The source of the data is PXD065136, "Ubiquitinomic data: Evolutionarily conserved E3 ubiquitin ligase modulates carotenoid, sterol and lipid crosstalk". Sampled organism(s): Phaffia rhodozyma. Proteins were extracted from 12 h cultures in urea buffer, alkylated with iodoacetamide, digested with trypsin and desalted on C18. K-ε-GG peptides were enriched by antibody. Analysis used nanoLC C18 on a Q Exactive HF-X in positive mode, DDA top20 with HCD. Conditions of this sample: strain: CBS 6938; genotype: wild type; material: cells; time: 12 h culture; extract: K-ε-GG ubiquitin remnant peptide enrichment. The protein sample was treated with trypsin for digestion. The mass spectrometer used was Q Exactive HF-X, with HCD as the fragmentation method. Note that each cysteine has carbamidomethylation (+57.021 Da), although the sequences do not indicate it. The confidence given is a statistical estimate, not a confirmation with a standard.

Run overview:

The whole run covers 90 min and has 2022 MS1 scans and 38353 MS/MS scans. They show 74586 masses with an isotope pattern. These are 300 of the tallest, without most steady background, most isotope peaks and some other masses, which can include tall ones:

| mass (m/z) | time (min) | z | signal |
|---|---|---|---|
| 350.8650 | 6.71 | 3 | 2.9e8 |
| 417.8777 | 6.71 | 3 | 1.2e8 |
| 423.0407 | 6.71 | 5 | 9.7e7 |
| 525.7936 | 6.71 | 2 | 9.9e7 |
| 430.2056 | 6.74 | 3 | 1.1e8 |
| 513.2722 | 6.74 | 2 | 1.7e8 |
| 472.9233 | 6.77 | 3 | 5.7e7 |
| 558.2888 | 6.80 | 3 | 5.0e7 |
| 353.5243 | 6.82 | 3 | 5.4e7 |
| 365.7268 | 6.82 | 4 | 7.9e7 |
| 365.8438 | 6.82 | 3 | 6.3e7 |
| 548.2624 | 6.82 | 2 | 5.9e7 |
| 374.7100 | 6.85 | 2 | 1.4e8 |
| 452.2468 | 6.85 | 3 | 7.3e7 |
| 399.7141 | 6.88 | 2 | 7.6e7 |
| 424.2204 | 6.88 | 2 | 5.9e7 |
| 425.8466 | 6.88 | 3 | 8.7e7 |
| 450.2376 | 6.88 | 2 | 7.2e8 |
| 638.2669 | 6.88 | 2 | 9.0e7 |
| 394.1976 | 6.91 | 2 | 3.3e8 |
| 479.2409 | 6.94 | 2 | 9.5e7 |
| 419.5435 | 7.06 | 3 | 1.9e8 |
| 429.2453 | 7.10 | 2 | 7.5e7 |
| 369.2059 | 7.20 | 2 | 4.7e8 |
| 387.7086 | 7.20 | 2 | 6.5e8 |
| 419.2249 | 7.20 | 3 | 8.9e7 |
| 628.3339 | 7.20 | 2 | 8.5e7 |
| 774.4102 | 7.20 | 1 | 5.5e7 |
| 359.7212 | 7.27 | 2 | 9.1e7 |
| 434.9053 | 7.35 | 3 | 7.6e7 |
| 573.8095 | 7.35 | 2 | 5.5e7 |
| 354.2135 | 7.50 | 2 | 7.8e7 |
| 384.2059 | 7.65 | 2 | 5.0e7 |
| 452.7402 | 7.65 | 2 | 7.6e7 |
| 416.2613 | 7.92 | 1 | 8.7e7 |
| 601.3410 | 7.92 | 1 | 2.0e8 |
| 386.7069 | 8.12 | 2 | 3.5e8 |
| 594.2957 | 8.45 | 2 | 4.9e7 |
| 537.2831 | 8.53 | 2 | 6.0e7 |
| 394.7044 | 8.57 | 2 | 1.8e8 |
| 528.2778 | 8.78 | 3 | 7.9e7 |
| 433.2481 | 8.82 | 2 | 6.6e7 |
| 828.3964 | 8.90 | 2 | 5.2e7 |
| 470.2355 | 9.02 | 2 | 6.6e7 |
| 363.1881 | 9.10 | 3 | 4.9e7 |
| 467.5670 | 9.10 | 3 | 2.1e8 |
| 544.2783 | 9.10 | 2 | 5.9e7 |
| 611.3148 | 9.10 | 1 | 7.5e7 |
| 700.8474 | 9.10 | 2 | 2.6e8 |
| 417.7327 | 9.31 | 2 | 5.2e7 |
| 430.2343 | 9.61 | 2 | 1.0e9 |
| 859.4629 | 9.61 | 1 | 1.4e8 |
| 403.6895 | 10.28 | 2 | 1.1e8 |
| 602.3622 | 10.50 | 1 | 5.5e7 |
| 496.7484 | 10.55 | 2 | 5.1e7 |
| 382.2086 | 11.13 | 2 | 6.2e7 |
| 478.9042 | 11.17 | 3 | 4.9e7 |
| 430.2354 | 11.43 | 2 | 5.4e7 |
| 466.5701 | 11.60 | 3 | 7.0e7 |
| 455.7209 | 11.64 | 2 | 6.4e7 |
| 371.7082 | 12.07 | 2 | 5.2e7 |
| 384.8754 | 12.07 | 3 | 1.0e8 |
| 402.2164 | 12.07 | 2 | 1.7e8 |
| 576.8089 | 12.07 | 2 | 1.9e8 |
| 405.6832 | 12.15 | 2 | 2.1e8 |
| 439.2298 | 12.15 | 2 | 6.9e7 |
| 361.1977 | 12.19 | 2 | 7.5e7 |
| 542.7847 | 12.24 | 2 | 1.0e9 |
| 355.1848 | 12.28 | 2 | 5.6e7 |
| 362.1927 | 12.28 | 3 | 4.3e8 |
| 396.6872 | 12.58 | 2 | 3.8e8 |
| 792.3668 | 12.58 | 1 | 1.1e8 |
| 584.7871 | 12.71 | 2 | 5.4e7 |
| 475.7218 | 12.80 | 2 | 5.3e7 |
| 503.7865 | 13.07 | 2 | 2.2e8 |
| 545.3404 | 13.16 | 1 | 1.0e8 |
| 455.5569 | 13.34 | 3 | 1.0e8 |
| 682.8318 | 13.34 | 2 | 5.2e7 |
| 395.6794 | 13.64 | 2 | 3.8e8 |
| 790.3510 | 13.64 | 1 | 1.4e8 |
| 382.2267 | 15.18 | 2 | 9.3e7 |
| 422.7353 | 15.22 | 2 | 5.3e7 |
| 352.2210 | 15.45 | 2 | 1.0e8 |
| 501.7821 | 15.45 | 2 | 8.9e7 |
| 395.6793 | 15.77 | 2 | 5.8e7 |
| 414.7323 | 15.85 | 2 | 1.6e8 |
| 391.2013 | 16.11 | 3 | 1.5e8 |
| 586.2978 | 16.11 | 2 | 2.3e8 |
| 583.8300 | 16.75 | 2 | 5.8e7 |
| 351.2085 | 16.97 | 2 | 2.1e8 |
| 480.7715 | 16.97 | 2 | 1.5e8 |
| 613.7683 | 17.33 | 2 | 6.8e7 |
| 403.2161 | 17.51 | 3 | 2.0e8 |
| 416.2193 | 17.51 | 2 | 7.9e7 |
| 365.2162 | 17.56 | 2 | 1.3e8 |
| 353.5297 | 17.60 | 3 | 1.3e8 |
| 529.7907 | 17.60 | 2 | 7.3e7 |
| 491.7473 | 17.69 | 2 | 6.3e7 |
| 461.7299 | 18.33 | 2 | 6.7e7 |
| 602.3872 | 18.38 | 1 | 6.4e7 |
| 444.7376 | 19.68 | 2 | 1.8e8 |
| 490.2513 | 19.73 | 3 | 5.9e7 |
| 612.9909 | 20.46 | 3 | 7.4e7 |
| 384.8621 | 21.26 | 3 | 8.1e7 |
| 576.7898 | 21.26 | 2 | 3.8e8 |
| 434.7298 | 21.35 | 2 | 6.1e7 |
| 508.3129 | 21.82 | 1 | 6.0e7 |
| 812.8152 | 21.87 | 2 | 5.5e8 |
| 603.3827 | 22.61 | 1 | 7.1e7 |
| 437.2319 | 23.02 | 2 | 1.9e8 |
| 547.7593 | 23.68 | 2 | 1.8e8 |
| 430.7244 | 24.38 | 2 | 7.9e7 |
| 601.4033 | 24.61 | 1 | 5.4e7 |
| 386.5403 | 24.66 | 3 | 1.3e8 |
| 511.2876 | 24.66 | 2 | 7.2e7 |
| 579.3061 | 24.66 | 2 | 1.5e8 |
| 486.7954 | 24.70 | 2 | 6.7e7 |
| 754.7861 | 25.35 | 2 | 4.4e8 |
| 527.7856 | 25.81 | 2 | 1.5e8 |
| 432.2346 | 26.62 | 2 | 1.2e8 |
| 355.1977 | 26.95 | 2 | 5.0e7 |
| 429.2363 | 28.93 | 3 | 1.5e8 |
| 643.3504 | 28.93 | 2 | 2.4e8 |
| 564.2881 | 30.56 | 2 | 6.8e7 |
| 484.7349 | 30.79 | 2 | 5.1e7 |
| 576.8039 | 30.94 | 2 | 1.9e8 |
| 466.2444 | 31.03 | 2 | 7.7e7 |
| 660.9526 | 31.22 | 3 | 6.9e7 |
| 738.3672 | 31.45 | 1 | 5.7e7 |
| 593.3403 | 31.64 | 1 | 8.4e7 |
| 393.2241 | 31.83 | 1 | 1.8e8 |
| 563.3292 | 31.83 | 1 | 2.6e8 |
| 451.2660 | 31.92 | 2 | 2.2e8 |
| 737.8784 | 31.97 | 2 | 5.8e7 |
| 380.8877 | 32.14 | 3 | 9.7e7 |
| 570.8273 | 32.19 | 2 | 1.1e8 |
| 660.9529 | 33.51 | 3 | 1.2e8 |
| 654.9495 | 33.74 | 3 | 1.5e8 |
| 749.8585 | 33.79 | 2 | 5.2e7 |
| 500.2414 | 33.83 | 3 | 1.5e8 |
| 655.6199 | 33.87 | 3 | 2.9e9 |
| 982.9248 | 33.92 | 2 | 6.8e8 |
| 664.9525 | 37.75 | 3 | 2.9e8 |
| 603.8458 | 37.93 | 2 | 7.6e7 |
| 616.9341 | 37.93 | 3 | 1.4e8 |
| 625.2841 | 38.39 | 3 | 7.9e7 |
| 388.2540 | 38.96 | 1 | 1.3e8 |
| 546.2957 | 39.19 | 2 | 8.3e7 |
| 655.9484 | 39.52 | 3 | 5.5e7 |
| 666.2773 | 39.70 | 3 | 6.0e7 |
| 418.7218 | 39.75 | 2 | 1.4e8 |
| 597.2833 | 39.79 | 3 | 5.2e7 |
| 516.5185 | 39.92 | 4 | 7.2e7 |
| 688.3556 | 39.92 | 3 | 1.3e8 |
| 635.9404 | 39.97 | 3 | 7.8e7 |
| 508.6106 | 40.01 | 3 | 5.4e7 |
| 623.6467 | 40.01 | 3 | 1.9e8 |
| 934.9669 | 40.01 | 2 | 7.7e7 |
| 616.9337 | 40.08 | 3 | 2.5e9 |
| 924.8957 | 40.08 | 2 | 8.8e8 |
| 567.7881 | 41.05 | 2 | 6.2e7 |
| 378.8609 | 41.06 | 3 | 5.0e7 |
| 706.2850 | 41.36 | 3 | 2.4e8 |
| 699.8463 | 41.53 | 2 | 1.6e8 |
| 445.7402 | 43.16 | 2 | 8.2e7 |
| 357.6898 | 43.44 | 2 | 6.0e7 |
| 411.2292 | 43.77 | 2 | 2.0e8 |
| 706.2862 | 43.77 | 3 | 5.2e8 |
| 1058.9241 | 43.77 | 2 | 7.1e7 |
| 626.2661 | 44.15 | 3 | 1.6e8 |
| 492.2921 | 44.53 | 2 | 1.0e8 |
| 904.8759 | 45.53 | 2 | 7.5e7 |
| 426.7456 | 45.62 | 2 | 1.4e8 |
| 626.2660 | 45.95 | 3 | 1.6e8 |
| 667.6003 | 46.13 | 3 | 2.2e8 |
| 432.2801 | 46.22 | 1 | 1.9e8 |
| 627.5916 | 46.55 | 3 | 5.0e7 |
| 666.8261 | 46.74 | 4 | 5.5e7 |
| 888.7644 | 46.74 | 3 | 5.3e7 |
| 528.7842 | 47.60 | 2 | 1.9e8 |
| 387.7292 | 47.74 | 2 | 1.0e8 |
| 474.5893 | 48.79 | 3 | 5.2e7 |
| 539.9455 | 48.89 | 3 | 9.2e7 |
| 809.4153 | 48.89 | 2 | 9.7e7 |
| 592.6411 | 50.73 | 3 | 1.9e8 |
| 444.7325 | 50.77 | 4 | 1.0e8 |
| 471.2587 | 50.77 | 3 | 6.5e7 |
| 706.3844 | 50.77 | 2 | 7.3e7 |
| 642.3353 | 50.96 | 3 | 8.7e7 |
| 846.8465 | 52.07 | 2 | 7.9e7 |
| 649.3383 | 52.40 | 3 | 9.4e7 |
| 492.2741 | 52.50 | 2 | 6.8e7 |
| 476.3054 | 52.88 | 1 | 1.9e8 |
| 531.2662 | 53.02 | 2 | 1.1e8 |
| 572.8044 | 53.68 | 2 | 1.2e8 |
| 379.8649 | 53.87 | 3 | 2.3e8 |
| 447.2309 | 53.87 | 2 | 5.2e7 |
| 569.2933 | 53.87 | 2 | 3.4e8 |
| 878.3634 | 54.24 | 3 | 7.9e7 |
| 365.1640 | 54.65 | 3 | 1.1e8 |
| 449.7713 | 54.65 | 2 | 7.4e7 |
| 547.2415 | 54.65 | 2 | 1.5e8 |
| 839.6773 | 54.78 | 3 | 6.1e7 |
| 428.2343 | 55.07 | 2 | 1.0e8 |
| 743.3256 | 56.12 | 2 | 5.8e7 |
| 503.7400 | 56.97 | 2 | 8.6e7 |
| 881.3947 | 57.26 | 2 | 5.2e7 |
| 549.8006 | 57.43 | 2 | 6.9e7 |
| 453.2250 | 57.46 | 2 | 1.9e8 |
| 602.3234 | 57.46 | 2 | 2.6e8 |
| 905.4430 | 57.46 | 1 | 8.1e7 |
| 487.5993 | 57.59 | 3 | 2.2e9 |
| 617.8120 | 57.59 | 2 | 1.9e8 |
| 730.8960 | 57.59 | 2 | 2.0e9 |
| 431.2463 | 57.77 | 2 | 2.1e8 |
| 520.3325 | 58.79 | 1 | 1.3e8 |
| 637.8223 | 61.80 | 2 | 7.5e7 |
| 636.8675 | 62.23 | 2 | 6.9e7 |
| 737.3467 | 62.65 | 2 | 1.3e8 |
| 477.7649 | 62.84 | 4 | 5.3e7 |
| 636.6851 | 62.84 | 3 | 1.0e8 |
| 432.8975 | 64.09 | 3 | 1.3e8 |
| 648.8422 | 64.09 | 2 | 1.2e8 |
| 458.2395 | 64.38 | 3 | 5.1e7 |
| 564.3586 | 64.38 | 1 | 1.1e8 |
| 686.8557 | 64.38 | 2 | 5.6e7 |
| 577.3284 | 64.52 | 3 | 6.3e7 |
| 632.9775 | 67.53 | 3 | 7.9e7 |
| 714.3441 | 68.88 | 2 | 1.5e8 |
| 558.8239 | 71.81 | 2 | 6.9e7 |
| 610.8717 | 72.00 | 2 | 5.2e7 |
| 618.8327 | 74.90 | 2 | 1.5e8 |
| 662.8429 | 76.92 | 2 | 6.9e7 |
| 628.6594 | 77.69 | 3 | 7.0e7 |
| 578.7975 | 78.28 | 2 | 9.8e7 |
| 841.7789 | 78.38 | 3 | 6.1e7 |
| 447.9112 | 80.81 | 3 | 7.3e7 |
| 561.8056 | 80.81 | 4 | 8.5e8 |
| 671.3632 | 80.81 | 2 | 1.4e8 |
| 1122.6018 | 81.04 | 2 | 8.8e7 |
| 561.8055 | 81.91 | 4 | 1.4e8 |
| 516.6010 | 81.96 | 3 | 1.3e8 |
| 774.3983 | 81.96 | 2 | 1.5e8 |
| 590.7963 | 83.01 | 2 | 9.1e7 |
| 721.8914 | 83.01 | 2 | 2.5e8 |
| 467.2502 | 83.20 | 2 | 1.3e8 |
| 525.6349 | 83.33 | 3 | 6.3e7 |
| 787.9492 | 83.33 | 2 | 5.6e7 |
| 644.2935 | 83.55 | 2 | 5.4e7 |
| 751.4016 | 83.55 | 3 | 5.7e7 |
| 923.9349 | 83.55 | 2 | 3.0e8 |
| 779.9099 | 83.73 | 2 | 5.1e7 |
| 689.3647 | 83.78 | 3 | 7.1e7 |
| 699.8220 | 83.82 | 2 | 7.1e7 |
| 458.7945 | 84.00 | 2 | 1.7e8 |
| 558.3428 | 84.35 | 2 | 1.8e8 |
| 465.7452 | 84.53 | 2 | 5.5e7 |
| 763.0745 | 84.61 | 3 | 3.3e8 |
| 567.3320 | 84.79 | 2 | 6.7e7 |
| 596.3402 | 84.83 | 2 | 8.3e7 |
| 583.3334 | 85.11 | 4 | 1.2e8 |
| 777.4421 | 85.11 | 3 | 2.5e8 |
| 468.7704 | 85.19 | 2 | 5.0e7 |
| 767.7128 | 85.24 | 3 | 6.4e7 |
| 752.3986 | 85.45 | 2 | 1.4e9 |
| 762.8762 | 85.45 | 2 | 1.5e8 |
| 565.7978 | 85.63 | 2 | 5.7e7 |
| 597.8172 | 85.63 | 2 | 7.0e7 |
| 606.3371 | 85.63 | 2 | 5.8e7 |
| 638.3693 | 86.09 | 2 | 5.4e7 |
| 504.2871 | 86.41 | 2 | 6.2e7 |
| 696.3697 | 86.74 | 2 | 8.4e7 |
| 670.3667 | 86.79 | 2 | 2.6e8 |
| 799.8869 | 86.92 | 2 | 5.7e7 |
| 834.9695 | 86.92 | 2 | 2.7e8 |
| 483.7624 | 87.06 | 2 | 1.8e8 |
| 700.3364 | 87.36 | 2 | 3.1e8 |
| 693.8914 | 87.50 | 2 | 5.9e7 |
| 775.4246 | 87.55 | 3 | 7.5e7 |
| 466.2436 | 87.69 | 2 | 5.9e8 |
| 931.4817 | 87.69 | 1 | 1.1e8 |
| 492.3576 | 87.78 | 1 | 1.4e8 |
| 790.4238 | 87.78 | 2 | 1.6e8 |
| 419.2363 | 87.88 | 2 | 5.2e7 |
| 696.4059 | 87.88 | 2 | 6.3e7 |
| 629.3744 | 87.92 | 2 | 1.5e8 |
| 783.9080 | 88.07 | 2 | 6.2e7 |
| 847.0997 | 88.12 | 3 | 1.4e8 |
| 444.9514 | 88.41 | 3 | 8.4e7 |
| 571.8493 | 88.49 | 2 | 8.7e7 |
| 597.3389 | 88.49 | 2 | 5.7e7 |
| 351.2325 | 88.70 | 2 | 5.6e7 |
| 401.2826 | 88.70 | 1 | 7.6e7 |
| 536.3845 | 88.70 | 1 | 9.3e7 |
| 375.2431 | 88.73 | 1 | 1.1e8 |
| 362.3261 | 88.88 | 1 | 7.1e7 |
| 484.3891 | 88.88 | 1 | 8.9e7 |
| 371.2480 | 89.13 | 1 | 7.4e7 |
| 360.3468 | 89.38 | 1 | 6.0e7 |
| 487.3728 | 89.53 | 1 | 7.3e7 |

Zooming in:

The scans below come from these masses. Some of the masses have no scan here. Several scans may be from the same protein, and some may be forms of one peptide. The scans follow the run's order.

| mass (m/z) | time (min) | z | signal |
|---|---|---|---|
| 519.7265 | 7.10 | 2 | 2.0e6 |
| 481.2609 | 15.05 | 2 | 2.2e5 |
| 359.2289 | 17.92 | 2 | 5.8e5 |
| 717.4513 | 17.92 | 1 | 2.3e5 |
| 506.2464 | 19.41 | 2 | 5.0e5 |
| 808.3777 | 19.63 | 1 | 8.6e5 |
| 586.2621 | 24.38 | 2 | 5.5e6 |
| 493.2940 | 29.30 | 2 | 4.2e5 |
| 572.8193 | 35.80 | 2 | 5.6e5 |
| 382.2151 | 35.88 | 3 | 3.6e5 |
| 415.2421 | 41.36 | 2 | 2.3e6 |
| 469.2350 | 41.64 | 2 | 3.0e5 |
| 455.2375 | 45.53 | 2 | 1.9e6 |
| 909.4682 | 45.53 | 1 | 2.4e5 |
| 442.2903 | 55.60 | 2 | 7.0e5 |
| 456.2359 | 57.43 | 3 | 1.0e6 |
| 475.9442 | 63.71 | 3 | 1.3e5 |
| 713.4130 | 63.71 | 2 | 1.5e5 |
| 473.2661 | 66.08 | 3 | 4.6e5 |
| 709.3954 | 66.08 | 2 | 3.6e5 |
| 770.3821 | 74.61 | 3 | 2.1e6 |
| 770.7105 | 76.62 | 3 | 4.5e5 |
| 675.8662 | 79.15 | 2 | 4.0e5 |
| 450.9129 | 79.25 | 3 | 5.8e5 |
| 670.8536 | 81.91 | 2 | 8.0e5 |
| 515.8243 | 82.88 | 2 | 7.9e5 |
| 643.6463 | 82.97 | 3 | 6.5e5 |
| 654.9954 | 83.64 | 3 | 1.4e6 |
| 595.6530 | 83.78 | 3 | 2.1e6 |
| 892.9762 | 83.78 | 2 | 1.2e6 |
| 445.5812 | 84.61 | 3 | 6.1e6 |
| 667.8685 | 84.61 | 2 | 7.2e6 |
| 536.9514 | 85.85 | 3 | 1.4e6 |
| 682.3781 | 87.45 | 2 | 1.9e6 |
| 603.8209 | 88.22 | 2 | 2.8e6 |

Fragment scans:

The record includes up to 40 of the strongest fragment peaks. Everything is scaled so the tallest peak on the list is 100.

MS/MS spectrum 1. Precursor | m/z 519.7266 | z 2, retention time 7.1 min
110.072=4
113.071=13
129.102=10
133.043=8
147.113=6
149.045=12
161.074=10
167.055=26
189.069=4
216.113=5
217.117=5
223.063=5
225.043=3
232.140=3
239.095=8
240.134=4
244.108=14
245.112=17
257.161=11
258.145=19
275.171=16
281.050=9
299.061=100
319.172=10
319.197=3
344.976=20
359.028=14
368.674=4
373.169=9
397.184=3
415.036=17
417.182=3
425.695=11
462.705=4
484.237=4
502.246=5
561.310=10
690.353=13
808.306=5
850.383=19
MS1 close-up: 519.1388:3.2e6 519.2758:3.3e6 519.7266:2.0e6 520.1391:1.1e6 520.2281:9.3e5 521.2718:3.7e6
Sequence: GMCEK[+114.0429]SGR
Confidence: 0.99
Matched peaks: 850.383 [y6], 690.353 [y5], 425.695 [y6++], 319.172 [y3], 561.310 [y4], 161.074 [a2], 133.043 [imm. C(cam)], 189.069 [b2], 232.140 [y2], 417.182 [y6-NH3++]

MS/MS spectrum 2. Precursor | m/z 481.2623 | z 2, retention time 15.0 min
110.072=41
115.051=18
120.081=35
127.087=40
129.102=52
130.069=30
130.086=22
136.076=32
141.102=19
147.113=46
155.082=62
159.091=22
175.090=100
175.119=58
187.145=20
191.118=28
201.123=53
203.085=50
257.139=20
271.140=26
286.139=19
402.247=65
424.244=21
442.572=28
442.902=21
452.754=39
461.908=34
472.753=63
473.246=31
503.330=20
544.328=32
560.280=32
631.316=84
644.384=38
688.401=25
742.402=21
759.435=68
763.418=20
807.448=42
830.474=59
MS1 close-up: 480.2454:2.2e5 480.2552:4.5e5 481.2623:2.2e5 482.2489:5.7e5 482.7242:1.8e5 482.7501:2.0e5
Sequence: MAADK[+114.0429]LAK
Confidence: 0.99
Matched peaks: 175.090 [a2], 759.435 [y6], 830.474 [y7], 201.123 [y2-NH3], 129.102 [y1-H2O], 203.085 [b2], 147.113 [y1], 688.401 [y5], 130.086 [y1-NH3]

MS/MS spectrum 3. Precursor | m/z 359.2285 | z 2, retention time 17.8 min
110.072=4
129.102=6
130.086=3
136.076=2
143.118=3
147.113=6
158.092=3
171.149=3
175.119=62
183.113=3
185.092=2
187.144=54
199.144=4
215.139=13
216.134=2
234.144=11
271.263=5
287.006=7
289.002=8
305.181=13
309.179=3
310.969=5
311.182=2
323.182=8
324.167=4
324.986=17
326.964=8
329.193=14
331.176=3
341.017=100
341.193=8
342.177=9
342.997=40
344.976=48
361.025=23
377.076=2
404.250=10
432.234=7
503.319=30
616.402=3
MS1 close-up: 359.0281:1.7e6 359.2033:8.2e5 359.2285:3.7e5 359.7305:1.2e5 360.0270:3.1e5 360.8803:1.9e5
Sequence: TLVVASK
Confidence: 0.99
Matched peaks: 187.144 [a2], 503.319 [y5], 305.181 [y3], 215.139 [b2], 234.144 [y2], 404.250 [y4], 129.102 [y1-H2O], 147.113 [y1], 616.402 [y6], 130.086 [y1-NH3], 216.134 [y2-H2O]

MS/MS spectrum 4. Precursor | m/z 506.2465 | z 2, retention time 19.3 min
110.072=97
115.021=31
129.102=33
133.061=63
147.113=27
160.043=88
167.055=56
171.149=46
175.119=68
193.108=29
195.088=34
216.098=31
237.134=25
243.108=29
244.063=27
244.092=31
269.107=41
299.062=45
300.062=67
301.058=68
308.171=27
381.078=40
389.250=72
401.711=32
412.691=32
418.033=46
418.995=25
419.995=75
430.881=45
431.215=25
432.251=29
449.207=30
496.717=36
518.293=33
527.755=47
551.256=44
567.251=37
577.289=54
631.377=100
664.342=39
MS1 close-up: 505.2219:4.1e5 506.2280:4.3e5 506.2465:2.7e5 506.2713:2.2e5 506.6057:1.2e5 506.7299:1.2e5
Sequence: GHLENISQN
Confidence: 0.98
Matched peaks: 110.072 [imm. H], 133.061 [y1], 551.256 [b5], 664.342 [b6], 195.088 [b2], 244.092 [y2-NH3], 243.108 [y2-H2O], 308.171 [b3], 431.215 [b8-H2O++]

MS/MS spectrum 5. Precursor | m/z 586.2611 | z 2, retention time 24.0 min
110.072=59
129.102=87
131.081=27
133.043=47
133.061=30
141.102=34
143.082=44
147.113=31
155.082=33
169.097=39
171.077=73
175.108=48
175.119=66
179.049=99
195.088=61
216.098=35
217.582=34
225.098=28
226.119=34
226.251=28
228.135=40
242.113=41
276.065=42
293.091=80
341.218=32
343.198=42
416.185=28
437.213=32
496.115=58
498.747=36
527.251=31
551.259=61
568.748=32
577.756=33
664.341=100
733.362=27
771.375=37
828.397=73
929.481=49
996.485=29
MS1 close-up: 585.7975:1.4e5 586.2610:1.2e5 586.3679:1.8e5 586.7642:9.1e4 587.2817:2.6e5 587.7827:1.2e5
Compared with scan 4, the neutral mass is about 160.03 Da heavier. Shared peaks include scan 4's b2, b5 and b6. Moved by the same mass: scan 4's y1 to 293.091 (y2 here).
Sequence: GHLENISQNC
Confidence: 0.99
Matched peaks: 664.341 [b6], 179.049 [y1], 293.091 [y2], 551.259 [b5], 195.088 [b2], 110.072 [imm. H], 133.043 [imm. C(cam)], 276.065 [y2-NH3], 437.213 [b4], 733.362 [b7-H2O]

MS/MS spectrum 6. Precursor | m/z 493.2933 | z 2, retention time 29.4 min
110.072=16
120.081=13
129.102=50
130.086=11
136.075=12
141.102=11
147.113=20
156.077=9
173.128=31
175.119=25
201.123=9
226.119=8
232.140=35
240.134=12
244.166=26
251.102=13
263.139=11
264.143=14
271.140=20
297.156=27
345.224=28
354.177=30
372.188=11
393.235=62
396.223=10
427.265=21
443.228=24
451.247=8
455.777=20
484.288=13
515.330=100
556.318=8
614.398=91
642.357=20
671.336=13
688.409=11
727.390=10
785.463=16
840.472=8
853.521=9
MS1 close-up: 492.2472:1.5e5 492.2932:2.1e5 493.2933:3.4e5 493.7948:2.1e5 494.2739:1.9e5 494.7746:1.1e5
Sequence: EK[+114.0429]VGLIGR
Confidence: 0.90
Matched peaks: 515.330 [y5], 614.398 [y6], 232.140 [y2], 354.177 [b2-H2O], 345.224 [y3], 175.119 [y1], 484.288 [parent-H2O++], 372.188 [b2]

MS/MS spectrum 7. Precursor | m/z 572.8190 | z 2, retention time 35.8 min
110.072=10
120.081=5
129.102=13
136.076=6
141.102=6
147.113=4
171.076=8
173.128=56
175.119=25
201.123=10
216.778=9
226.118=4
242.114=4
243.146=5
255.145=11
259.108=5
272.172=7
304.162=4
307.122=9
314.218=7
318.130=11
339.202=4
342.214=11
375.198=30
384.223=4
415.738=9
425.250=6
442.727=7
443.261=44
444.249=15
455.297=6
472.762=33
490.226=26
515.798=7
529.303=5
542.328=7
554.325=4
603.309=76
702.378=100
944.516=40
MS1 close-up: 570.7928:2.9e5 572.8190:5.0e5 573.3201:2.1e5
Sequence: SLK[+114.0429]VLDAER
Confidence: 0.99
Matched peaks: 702.378 [y6], 603.309 [y5], 173.128 [a2], 443.261 [b3], 944.516 [y7], 472.762 [y7++], 375.198 [y3], 490.226 [y4], 175.119 [y1], 342.214 [int K[+114.0429]V], 201.123 [b2], 314.218 [int K[+114.0429]V-CO], 542.328 [b4], 455.297 [int LK[+114.0429]V], 425.250 [b3-H2O], 529.303 [y8++], 304.162 [y2]

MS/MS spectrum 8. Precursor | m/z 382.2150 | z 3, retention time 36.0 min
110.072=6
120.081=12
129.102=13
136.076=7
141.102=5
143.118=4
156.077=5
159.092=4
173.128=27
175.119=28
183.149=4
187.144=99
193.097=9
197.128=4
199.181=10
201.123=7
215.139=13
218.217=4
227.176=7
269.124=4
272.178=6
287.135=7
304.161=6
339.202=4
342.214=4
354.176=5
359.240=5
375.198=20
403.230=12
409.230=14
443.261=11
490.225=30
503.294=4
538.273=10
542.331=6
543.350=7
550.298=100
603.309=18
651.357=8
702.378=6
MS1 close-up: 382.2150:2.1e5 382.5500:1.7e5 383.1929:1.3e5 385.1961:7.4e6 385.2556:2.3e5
Same neutral mass as scan 7, in a different charge state and at about the same time. Recurring here: scan 7's b3, b4, y1, y2, y3, y4, y5 and y6.
Sequence: SLK[+114.0429]VLDAER
Confidence: 0.99
Matched peaks: 490.225 [y4], 175.119 [y1], 173.128 [a2], 375.198 [y3], 603.309 [y5], 443.261 [b3], 201.123 [b2], 287.135 [y2-NH3], 702.378 [y6], 542.331 [b4], 304.161 [y2]

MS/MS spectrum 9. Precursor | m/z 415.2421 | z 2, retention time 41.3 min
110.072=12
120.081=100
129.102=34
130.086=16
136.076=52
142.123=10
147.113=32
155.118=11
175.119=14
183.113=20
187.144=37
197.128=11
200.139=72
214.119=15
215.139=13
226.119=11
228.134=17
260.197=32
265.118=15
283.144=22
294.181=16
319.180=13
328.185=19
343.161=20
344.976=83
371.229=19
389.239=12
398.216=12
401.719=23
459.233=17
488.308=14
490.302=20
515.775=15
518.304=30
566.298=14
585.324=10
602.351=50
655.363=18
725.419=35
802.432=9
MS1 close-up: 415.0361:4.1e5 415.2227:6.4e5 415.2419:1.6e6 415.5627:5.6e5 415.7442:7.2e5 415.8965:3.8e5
Sequence: NLNVELK
Confidence: 0.99
Matched peaks: 200.139 [a2], 602.351 [y5], 129.102 [y1-H2O], 260.197 [y2], 147.113 [y1], 343.161 [int NVE], 371.229 [y3-H2O], 228.134 [b2], 130.086 [y1-NH3], 488.308 [y4], 389.239 [y3], 585.324 [y5-NH3]

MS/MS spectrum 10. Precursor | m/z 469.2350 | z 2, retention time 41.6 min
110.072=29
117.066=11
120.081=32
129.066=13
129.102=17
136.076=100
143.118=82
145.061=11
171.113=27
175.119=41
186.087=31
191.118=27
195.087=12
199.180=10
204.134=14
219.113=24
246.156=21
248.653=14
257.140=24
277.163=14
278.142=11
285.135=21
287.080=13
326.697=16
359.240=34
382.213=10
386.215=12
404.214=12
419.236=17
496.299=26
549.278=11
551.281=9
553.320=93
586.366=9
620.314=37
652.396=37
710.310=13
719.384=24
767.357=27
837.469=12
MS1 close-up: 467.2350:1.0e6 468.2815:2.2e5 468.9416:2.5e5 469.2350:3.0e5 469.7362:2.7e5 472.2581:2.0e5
Sequence: GLDTFAEGK
Confidence: 0.75
Other possibilities: anything else (prob. 0.25)
Matched peaks: 143.118 [a2], 120.081 [imm. F], 171.113 [b2], 767.357 [y7], 129.102 [y1-H2O], 204.134 [y2], 404.214 [y4], 551.281 [y5]

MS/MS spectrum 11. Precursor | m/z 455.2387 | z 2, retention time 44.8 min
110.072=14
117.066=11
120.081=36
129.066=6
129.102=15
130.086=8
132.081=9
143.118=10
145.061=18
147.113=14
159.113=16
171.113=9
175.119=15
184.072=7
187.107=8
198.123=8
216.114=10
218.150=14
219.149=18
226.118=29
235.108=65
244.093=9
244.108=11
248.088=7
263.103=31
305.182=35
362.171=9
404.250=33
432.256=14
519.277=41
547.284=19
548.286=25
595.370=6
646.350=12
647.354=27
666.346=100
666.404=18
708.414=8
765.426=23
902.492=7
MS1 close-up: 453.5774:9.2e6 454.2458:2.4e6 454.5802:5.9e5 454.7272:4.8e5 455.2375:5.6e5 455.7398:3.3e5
Sequence: GSVFDVSAK
Confidence: 0.99
Matched peaks: 666.346 [y6], 235.108 [int FD-CO], 519.277 [y5], 120.081 [imm. F], 305.182 [y3], 404.250 [y4], 263.103 [int FD], 226.118 [b3-H2O], 145.061 [b2], 159.113 [int SV-CO], 129.102 [y1-H2O], 147.113 [y1], 218.150 [y2], 117.066 [a2], 362.171 [int VFD], 187.107 [int SV], 130.086 [y1-NH3]

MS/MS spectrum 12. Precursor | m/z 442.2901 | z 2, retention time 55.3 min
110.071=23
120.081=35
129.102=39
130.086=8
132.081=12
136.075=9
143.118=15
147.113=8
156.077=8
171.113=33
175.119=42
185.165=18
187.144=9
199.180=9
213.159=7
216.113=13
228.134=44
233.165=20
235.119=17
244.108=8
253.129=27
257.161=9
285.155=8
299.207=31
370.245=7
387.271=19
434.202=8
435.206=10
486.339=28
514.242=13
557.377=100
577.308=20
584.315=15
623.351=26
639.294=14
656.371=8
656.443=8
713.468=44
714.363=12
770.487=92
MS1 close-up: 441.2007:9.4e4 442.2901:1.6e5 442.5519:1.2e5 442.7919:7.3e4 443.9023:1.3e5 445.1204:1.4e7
Sequence: LGGVAVIVR
Confidence: 0.99
Matched peaks: 557.377 [y5], 770.487 [y8], 713.468 [y7], 228.134 [b3], 175.119 [y1], 171.113 [b2], 486.339 [y4], 387.271 [y3], 185.165 [int VI-CO], 143.118 [a2], 257.161 [y2-NH3], 285.155 [int GGVA], 656.443 [y6], 213.159 [int VI], 370.245 [y3-NH3]

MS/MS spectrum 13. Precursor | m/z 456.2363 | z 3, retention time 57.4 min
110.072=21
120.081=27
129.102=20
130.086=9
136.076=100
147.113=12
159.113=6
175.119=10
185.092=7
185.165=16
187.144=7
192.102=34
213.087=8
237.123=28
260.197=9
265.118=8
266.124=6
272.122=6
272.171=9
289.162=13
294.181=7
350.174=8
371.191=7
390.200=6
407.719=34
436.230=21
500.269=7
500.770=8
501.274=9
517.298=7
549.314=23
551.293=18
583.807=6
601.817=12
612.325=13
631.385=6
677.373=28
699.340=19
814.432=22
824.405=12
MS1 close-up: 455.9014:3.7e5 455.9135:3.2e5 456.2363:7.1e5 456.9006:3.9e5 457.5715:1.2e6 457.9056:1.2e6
Sequence: YTTSVHQLFGGR at M+1
Confidence: 0.99
Matched peaks: 136.076 [imm. Y], 407.719 [y7++], 677.373 [y6], 237.123 [a2], 120.081 [imm. F], 549.314 [y5], 814.432 [y7], 110.072 [imm. H], 436.230 [y4], 551.293 [y10++], 289.162 [y3], 601.817 [y11++], 175.119 [y1], 501.274 [y9++ M+1], 265.118 [b2], 500.770 [y9++], 266.124 [int HQ]

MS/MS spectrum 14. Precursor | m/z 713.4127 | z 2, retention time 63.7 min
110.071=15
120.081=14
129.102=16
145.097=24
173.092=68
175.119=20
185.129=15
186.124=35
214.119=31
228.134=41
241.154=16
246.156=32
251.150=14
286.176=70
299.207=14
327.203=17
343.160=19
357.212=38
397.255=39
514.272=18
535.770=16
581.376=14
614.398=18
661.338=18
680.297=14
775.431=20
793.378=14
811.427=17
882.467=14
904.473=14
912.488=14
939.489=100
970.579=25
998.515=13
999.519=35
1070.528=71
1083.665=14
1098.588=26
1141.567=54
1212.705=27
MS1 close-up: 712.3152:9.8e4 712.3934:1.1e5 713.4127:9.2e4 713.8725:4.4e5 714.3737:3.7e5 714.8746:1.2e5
Sequence: NVEINK[+114.0429]ALLAAR
Confidence: 0.99
Matched peaks: 186.124 [a2], 246.156 [y2], 214.119 [b2], 1212.705 [y10], 970.579 [y8], 175.119 [y1], 343.160 [b3], 614.398 [y6], 1083.665 [y9]
Likely co-fragmented peptide: TALAMGADDAIHIK (2+, m/z 713.87): 173.092 [b2], 286.176 [b3], 357.212 [b4], 397.255 [y3], 581.376 [y5], 811.427 [y7], 882.467 [y8], 939.489 [y9], 1070.528 [y10], 1141.567 [y11]

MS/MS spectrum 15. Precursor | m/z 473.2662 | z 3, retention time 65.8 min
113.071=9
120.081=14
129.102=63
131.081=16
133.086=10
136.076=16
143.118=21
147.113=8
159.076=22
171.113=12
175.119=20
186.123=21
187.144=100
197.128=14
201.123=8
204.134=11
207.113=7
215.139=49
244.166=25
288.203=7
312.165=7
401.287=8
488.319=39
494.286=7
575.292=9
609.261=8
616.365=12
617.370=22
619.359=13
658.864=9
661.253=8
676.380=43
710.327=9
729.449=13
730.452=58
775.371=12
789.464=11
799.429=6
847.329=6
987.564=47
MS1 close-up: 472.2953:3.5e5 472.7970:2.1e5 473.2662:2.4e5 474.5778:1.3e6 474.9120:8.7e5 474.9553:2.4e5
Sequence: TGSGKPTLGMSLLR
Confidence: 0.99
Matched peaks: 987.564 [y9], 676.380 [y6], 488.319 [y4], 159.076 [b2], 175.119 [y1], 131.081 [a2], 619.359 [y5], 789.464 [y7], 401.287 [y3], 288.203 [y2], 207.113 [b5-H2O++], 494.286 [y9++], 799.429 [b9]

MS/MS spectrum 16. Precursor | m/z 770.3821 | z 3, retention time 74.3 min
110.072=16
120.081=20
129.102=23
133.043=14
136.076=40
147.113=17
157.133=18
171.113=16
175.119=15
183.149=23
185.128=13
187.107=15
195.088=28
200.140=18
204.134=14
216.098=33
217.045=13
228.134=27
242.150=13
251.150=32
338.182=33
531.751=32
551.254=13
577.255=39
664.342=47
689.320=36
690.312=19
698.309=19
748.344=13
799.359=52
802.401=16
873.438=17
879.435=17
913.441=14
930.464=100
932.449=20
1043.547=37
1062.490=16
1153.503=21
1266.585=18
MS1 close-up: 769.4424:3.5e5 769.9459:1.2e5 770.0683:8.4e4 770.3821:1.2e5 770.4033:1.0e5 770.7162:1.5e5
Compared with scan 5, this peptide measures about 1137.62 Da heavier. Recurring here: scan 5's b2, b5 and b6.
Sequence: GHLENISQNCLIGAINEQNGK
Confidence: 0.99
Matched peaks: 930.464 [y9], 664.342 [b6], 577.255 [b10++], 1043.547 [y10], 689.320 [y6], 216.098 [int SQ], 251.150 [int HL], 195.088 [b2], 228.134 [int NI], 129.102 [y1-H2O], 1153.503 [b10], 932.449 [b17++], 1266.585 [b11], 200.140 [int NI-CO], 157.133 [int AI-CO], 147.113 [y1], 873.438 [y8], 879.435 [b8], 802.401 [y7], 171.113 [int IG], 110.072 [imm. H], 187.107 [y2-NH3], 133.043 [imm. C(cam)], 913.441 [y9-NH3], 204.134 [y2], 185.128 [int AI], 242.150 [int IGA], 551.254 [b5]

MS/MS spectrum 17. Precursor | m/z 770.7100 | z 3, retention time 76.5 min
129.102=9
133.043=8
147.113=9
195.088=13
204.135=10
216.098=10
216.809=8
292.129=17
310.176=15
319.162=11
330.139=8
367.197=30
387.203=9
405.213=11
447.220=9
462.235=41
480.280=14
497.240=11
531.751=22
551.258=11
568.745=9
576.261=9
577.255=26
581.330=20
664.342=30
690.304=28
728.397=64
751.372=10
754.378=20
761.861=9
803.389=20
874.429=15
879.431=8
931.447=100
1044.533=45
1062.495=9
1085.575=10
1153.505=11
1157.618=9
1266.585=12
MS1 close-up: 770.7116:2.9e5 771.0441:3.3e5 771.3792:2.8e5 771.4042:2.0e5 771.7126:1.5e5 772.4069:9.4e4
Compared with scan 16, the neutral mass is about 0.98 Da heavier. The peaks in common include that scan's b5, b6, b8, b10, b10++, b11, y1 and y2. Moved by the same mass: that scan's y6 to 690.304, y7 to 803.389, y8 to 874.429, y9 to 931.447, y10 to 1044.533.
Sequence: GHLENISQNCLIGAINEQN[+0.9840]GK
Confidence: 0.99
Matched peaks: 931.447 [y9], 1044.533 [y10], 664.342 [b6], 690.304 [y6], 577.255 [b10++], 803.389 [y7], 754.378 [b14++], 874.429 [y8], 195.088 [b2], 1266.585 [b11], 551.258 [b5], 497.240 [b9++], 1153.505 [b10], 319.162 [y3], 216.098 [int SQ], 751.372 [b7], 204.135 [y2], 568.745 [b10-NH3++], 387.203 [int CLI], 129.102 [y1-H2O], 576.261 [y5], 1157.618 [y11], 147.113 [y1], 447.220 [y4], 879.431 [b8], 133.043 [imm. C(cam)], 330.139 [int SQN]

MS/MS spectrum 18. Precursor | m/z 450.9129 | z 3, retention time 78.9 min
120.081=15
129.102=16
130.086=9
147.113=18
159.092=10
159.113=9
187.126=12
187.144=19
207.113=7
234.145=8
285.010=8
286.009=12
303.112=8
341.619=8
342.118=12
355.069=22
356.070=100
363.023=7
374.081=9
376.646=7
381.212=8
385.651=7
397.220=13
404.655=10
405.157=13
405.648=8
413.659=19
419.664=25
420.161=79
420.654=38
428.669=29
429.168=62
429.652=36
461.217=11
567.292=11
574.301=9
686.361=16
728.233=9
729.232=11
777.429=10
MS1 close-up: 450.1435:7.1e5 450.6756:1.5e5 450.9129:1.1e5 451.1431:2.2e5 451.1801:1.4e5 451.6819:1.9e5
Sequence: KQGM[+15.9949]LPLWFSK
Confidence: 0.99
Matched peaks: 147.113 [y1], 129.102 [y1-H2O], 120.081 [b2-H2O++], 397.220 [b4-CH4SO], 567.292 [y4], 461.217 [b4], 159.092 [imm. W], 777.429 [y6], 574.301 [b5], 130.086 [y1-NH3], 234.145 [y2], 381.212 [y3]

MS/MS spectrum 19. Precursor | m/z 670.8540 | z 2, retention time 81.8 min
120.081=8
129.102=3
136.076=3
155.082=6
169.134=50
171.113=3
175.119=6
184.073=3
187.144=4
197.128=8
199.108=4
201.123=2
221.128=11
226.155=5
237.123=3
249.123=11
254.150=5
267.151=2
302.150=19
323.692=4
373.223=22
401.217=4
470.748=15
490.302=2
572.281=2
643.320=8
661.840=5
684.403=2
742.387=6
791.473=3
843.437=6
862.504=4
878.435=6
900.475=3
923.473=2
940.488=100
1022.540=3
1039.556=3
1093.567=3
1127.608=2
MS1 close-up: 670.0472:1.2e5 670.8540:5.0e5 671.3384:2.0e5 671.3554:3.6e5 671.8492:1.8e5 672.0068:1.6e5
Sequence: FGPVPTVAAYYR
Confidence: 0.99
Matched peaks: 940.488 [y8], 169.134 [int PV-CO], 373.223 [a4], 302.150 [b3], 470.748 [y8++], 120.081 [imm. F], 197.128 [int PV], 643.320 [y5], 175.119 [y1], 155.082 [int GP], 843.437 [y7], 742.387 [y6], 254.150 [int GPV], 401.217 [b4], 199.108 [int PT], 1039.556 [y9], 136.076 [imm. Y], 171.113 [int VA], 201.123 [int TV], 572.281 [y4]

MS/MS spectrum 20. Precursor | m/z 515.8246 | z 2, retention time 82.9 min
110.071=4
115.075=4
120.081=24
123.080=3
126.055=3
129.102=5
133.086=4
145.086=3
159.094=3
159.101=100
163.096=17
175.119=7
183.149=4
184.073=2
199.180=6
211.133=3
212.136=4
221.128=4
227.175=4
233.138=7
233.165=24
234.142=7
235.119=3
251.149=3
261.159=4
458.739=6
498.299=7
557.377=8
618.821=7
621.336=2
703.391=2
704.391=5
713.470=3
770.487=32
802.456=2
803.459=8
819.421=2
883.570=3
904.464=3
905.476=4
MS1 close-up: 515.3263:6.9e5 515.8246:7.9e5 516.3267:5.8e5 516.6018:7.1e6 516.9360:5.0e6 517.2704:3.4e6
Against scan 12, this peptide measures about 147.07 Da heavier. The peaks in common include scan 12's y1, y5, y7 and y8.
Sequence: FLGGVAVIVR
Confidence: 0.99
Matched peaks: 770.487 [y8], 233.165 [a2], 120.081 [imm. F], 557.377 [y5], 175.119 [y1], 261.159 [b2], 713.470 [y7], 883.570 [y9]

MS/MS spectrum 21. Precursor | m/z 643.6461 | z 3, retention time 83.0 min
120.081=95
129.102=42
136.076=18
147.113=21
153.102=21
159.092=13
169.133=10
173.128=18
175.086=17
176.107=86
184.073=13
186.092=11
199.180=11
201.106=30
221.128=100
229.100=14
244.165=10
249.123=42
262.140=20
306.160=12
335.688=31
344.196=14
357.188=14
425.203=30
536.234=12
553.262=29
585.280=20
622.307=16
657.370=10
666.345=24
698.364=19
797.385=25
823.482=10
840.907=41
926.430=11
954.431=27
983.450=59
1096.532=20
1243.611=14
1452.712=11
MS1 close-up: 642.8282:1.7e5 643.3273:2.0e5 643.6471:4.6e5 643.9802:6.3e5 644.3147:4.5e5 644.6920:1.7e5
Sequence: FTPMGGK[+114.0429]IGEMIQYDK
Confidence: 0.99
Matched peaks: 221.128 [a2], 120.081 [imm. F], 983.450 [y8], 129.102 [y1-H2O], 249.123 [b2], 840.907 [y14++], 201.106 [int PM-CO], 425.203 [y3], 553.262 [y4], 797.385 [y6], 666.345 [y5], 147.113 [y1], 1096.532 [y9], 262.140 [y2], 585.280 [int PMGGK[+114.0429]], 698.364 [int PMGGK[+114.0429]I], 136.076 [imm. Y], 229.100 [int PM], 357.188 [int GGK[+114.0429]], 536.234 [y4-NH3], 926.430 [y7], 1452.712 [y12]

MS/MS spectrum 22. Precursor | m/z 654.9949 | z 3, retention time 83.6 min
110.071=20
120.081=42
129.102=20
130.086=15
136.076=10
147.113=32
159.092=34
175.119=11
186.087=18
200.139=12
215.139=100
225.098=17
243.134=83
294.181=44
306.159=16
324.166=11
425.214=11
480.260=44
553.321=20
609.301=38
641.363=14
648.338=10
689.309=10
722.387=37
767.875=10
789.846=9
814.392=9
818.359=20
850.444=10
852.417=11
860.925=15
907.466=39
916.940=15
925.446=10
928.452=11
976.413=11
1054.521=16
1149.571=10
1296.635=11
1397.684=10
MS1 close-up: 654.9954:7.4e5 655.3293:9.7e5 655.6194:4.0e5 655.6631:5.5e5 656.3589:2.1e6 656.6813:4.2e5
Sequence: IEVSHTFNQGQIEWFK
Confidence: 0.99
Matched peaks: 215.139 [a2], 243.134 [b2], 480.260 [y3], 294.181 [y2], 120.081 [imm. F], 907.466 [y7], 609.301 [y4], 722.387 [y5], 159.092 [imm. W], 147.113 [y1], 110.071 [imm. H], 129.102 [y1-H2O], 186.087 [int QG], 225.098 [int SH], 130.086 [y1-NH3], 860.925 [y14++], 916.940 [y15-NH3++], 852.417 [y14-NH3++], 1296.635 [y10], 425.214 [int VSHT], 324.166 [int VSH], 928.452 [b8], 1397.684 [y11], 925.446 [y15++], 767.875 [y12++], 1149.571 [y9], 850.444 [y6]

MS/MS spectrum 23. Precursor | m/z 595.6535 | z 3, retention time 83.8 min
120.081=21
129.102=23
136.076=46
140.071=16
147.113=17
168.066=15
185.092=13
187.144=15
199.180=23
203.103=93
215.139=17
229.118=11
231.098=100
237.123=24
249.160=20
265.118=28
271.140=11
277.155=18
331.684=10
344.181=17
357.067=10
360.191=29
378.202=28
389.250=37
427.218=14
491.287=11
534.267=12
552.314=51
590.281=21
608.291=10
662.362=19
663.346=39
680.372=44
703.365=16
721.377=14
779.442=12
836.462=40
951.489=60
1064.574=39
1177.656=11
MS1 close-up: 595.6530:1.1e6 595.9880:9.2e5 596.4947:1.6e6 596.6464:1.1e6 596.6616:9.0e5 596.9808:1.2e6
Sequence: TELTYLLDGVQYK[+114.0429]K
Confidence: 0.99
Matched peaks: 231.098 [b2], 203.103 [a2], 951.489 [y7], 552.314 [y3], 136.076 [imm. Y], 680.372 [y4], 836.462 [y6], 663.346 [y4-NH3], 1064.574 [y8], 389.250 [y2], 360.191 [int LTY-H2O], 378.202 [int LTY], 265.118 [int TY], 237.123 [int TY-CO], 129.102 [y1-H2O], 590.281 [b5-H2O], 249.160 [int YL-CO], 662.362 [y4-H2O], 277.155 [int YL], 147.113 [y1], 344.181 [b3], 215.139 [int LT], 703.365 [b6-H2O], 187.144 [int LT-CO], 427.218 [b4-H2O], 721.377 [b6], 534.267 [int QYK[+114.0429]], 779.442 [y5], 1177.656 [y9], 491.287 [int LTYL], 229.118 [int LD], 608.291 [b5]

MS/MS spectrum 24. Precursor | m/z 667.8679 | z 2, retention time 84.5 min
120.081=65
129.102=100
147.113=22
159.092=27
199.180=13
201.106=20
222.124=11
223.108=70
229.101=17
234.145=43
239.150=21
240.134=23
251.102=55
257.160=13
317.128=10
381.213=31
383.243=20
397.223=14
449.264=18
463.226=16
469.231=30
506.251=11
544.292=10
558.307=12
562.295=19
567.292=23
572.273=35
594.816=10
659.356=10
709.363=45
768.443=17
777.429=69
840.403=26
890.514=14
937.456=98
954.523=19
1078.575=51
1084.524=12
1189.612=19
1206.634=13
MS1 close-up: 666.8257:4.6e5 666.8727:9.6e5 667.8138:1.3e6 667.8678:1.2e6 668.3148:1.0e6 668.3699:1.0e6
Against scan 18, this peptide measures about 16.00 Da lighter. Shared peaks include scan 18's y1, y2, y3, y4 and y6. Shifted by that mass: scan 18's b5 to 558.307.
Sequence: KQGMLPLWFSK
Confidence: 0.99
Matched peaks: 129.102 [y1-H2O], 777.429 [y6], 120.081 [imm. F], 1078.575 [y9], 234.145 [y2], 381.213 [y3], 159.092 [imm. W], 240.134 [b2-NH3], 567.292 [y4], 147.113 [y1], 239.150 [b2-H2O], 1189.612 [y10-NH3], 954.523 [b8], 768.443 [b7], 397.223 [int PLW], 890.514 [y7], 1206.634 [y10], 257.160 [b2], 558.307 [b5], 317.128 [int QGM], 544.292 [int PLWF], 594.816 [b10++], 659.356 [parent-NH3++]

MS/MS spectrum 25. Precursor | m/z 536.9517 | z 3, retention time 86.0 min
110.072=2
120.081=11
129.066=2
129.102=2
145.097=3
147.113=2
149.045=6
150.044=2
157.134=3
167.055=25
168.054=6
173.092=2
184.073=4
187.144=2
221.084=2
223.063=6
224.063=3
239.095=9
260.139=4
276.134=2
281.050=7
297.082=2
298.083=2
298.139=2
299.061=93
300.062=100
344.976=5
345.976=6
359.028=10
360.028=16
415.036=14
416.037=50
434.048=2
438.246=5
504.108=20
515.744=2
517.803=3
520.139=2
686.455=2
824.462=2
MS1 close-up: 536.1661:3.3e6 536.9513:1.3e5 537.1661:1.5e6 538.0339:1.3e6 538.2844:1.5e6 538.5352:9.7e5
Sequence: TWDTAPLDALGHLAK
Confidence: 0.60
Other possibilities: anything else (prob. 0.40)
Matched peaks: 260.139 [a2], 517.803 [y10++], 129.102 [y1-H2O], 110.072 [imm. H], 824.462 [y8], 147.113 [y1]

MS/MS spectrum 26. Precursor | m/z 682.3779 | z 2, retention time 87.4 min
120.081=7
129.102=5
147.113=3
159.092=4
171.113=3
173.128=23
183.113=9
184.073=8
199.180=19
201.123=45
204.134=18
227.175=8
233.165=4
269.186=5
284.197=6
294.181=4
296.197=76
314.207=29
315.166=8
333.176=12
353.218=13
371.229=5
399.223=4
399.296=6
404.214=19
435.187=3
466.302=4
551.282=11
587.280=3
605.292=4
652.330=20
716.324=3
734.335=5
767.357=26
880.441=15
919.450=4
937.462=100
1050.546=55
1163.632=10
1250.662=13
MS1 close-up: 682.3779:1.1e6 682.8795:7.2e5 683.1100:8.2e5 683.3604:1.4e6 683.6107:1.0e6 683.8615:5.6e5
Sequence: ISILGLDTFAEGK
Confidence: 0.99
Matched peaks: 937.462 [y9], 296.197 [b3-H2O], 1050.546 [y10], 201.123 [b2], 314.207 [b3], 767.357 [y7], 173.128 [a2], 652.330 [y6], 404.214 [y4], 199.180 [int IL-CO], 204.134 [y2], 880.441 [y8], 1250.662 [y12], 333.176 [y3], 551.282 [y5], 1163.632 [y11], 183.113 [b2-H2O], 315.166 [y3-H2O], 227.175 [int IL], 120.081 [imm. F], 284.197 [int ILG], 129.102 [y1-H2O], 371.229 [int SILG], 919.450 [y9-H2O], 466.302 [b5-H2O], 399.223 [int LGLD], 171.113 [int LG], 147.113 [y1], 435.187 [int DTFA]

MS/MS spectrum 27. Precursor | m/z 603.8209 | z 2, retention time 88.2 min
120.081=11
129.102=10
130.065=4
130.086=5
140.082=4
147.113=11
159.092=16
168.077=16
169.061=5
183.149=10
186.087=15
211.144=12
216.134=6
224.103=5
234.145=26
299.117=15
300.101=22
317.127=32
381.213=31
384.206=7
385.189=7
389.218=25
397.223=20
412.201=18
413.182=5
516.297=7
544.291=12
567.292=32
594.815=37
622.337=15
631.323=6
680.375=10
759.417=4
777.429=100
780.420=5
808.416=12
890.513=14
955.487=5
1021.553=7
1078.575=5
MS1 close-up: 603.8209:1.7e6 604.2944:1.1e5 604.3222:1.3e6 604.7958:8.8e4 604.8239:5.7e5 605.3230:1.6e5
Compared with scan 24, the neutral mass is about 128.09 Da lighter. Shared peaks include that scan's y1, y2, y3, y4, y6, y7 and y9.
Sequence: QGMLPLWFSK
Confidence: 0.99
Matched peaks: 777.429 [y6], 594.815 [parent-H2O++], 567.292 [y4], 317.127 [b3], 381.213 [y3], 234.145 [y2], 389.218 [y6++], 300.101 [b3-NH3], 397.223 [int PLW], 412.201 [b4-H2O], 159.092 [imm. W], 168.077 [b2-H2O], 186.087 [b2], 299.117 [b3-H2O], 622.337 [b6-H2O], 890.513 [y7], 544.291 [int PLWF], 211.144 [int LP], 808.416 [b7-H2O], 120.081 [imm. F], 147.113 [y1], 680.375 [y5], 183.149 [int LP-CO], 129.102 [y1-H2O], 1021.553 [y8], 631.323 [int PLWFS], 216.134 [y2-H2O], 130.086 [y1-NH3], 413.182 [b4-NH3], 1078.575 [y9], 955.487 [b8-H2O], 169.061 [b2-NH3], 759.417 [y6-H2O]

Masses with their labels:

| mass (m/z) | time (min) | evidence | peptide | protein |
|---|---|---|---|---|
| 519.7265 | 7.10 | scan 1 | GMCEK[+114.0429]SGR | Multidrug resistance-associated abc transporter (A0A0F7SNI4) |
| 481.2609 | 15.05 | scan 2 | MAADK[+114.0429]LAK | Aconitate hydratase, mitochondrial (A0A0F7SWH2) |
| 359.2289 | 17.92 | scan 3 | TLVVASK | Multidrug resistance-associated abc transporter (A0A0F7SNI4) |
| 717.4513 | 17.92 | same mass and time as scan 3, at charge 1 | TLVVASK | Multidrug resistance-associated abc transporter (A0A0F7SNI4) |
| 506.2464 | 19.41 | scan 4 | GHLENISQN | Aconitate hydratase, mitochondrial (A0A0F7SWH2) |
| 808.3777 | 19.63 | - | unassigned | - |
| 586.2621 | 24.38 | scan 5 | GHLENISQNC | Aconitate hydratase, mitochondrial (A0A0F7SWH2) |
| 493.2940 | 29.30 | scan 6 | EK[+114.0429]VGLIGR | Multidrug resistance-associated abc transporter (A0A0F7SNI4) |
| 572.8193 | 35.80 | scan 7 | SLK[+114.0429]VLDAER | Uncharacterized protein (A0A0F7SSC0) |
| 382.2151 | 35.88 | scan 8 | SLK[+114.0429]VLDAER | Uncharacterized protein (A0A0F7SSC0) |
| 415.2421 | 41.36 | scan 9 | NLNVELK | Aconitate hydratase, mitochondrial (A0A0F7SWH2) |
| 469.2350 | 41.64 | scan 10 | GLDTFAEGK (uncertain) | Aconitate hydratase, mitochondrial (A0A0F7SWH2), if the peptide is right |
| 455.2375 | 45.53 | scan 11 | GSVFDVSAK | Cytochrome b5 (A0A0F7SGQ0) |
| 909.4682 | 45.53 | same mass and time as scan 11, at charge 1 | GSVFDVSAK | Cytochrome b5 (A0A0F7SGQ0) |
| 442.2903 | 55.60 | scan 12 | LGGVAVIVR | Aconitate hydratase, mitochondrial (A0A0F7SWH2) |
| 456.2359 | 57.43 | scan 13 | YTTSVHQLFGGR at M+1 | Multidrug resistance-associated abc transporter (A0A0F7SNI4) |
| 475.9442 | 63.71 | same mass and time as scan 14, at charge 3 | NVEINK[+114.0429]ALLAAR | Multidrug resistance-associated abc transporter (A0A0F7SNI4) |
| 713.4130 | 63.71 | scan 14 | NVEINK[+114.0429]ALLAAR | Multidrug resistance-associated abc transporter (A0A0F7SNI4) |
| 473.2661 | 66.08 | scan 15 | TGSGKPTLGMSLLR | Multidrug resistance-associated abc transporter (A0A0F7SNI4) |
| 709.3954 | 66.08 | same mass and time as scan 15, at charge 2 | TGSGKPTLGMSLLR | Multidrug resistance-associated abc transporter (A0A0F7SNI4) |
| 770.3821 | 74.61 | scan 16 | GHLENISQNCLIGAINEQNGK | Aconitate hydratase, mitochondrial (A0A0F7SWH2) |
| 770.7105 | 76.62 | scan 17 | GHLENISQNCLIGAINEQN[+0.9840]GK | Aconitate hydratase, mitochondrial (A0A0F7SWH2) |
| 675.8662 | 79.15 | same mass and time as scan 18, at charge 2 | KQGM[+15.9949]LPLWFSK | Aconitate hydratase, mitochondrial (A0A0F7SWH2) |
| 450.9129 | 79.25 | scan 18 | KQGM[+15.9949]LPLWFSK | Aconitate hydratase, mitochondrial (A0A0F7SWH2) |
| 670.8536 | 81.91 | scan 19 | FGPVPTVAAYYR | Aconitate hydratase, mitochondrial (A0A0F7SWH2) |
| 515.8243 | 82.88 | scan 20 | FLGGVAVIVR | Aconitate hydratase, mitochondrial (A0A0F7SWH2) |
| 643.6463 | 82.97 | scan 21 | FTPMGGK[+114.0429]IGEMIQYDK | Multidrug resistance-associated abc transporter (A0A0F7SNI4) |
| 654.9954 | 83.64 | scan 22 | IEVSHTFNQGQIEWFK | Aconitate hydratase, mitochondrial (A0A0F7SWH2) |
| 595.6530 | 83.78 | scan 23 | TELTYLLDGVQYK[+114.0429]K | Uncharacterized protein (A0A0F7SSC0) |
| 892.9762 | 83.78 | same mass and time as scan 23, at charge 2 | TELTYLLDGVQYK[+114.0429]K | Uncharacterized protein (A0A0F7SSC0) |
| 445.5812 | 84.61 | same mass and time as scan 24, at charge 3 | KQGMLPLWFSK | Aconitate hydratase, mitochondrial (A0A0F7SWH2) |
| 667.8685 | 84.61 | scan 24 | KQGMLPLWFSK | Aconitate hydratase, mitochondrial (A0A0F7SWH2) |
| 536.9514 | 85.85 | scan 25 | TWDTAPLDALGHLAK (uncertain) | Cytochrome b5 (A0A0F7SGQ0), if the peptide is right |
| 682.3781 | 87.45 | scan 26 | ISILGLDTFAEGK | Aconitate hydratase, mitochondrial (A0A0F7SWH2) |
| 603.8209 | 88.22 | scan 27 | QGMLPLWFSK | Aconitate hydratase, mitochondrial (A0A0F7SWH2) |

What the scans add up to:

- Scans 1, 3, 6, 13, 14, 15 and 21: 7 peptides of Multidrug resistance-associated abc transporter (A0A0F7SNI4, Phaffia rhodozyma). These scans cover residues 245-256, 315-321, 339-354, 1019-1030, 1939-1960 and 2183-2190 of its 2206 residues.
- Scans 2, 4, 5, 9, 12, 16, 17, 18, 19, 20, 22, 24, 26 and 27: 12 peptides of Aconitate hydratase, mitochondrial (A0A0F7SWH2, Phaffia rhodozyma). These scans cover residues 607-627, 639-650, 679-688, 700-710, 723-742, 751-766 and 774-781 of its 782 residues. Scan 10 may belong here too.
- Scans 7, 8 and 23: 2 peptides of Uncharacterized protein (A0A0F7SSC0, Phaffia rhodozyma). These scans cover residues 40-48 and 50-63 of its 234 residues.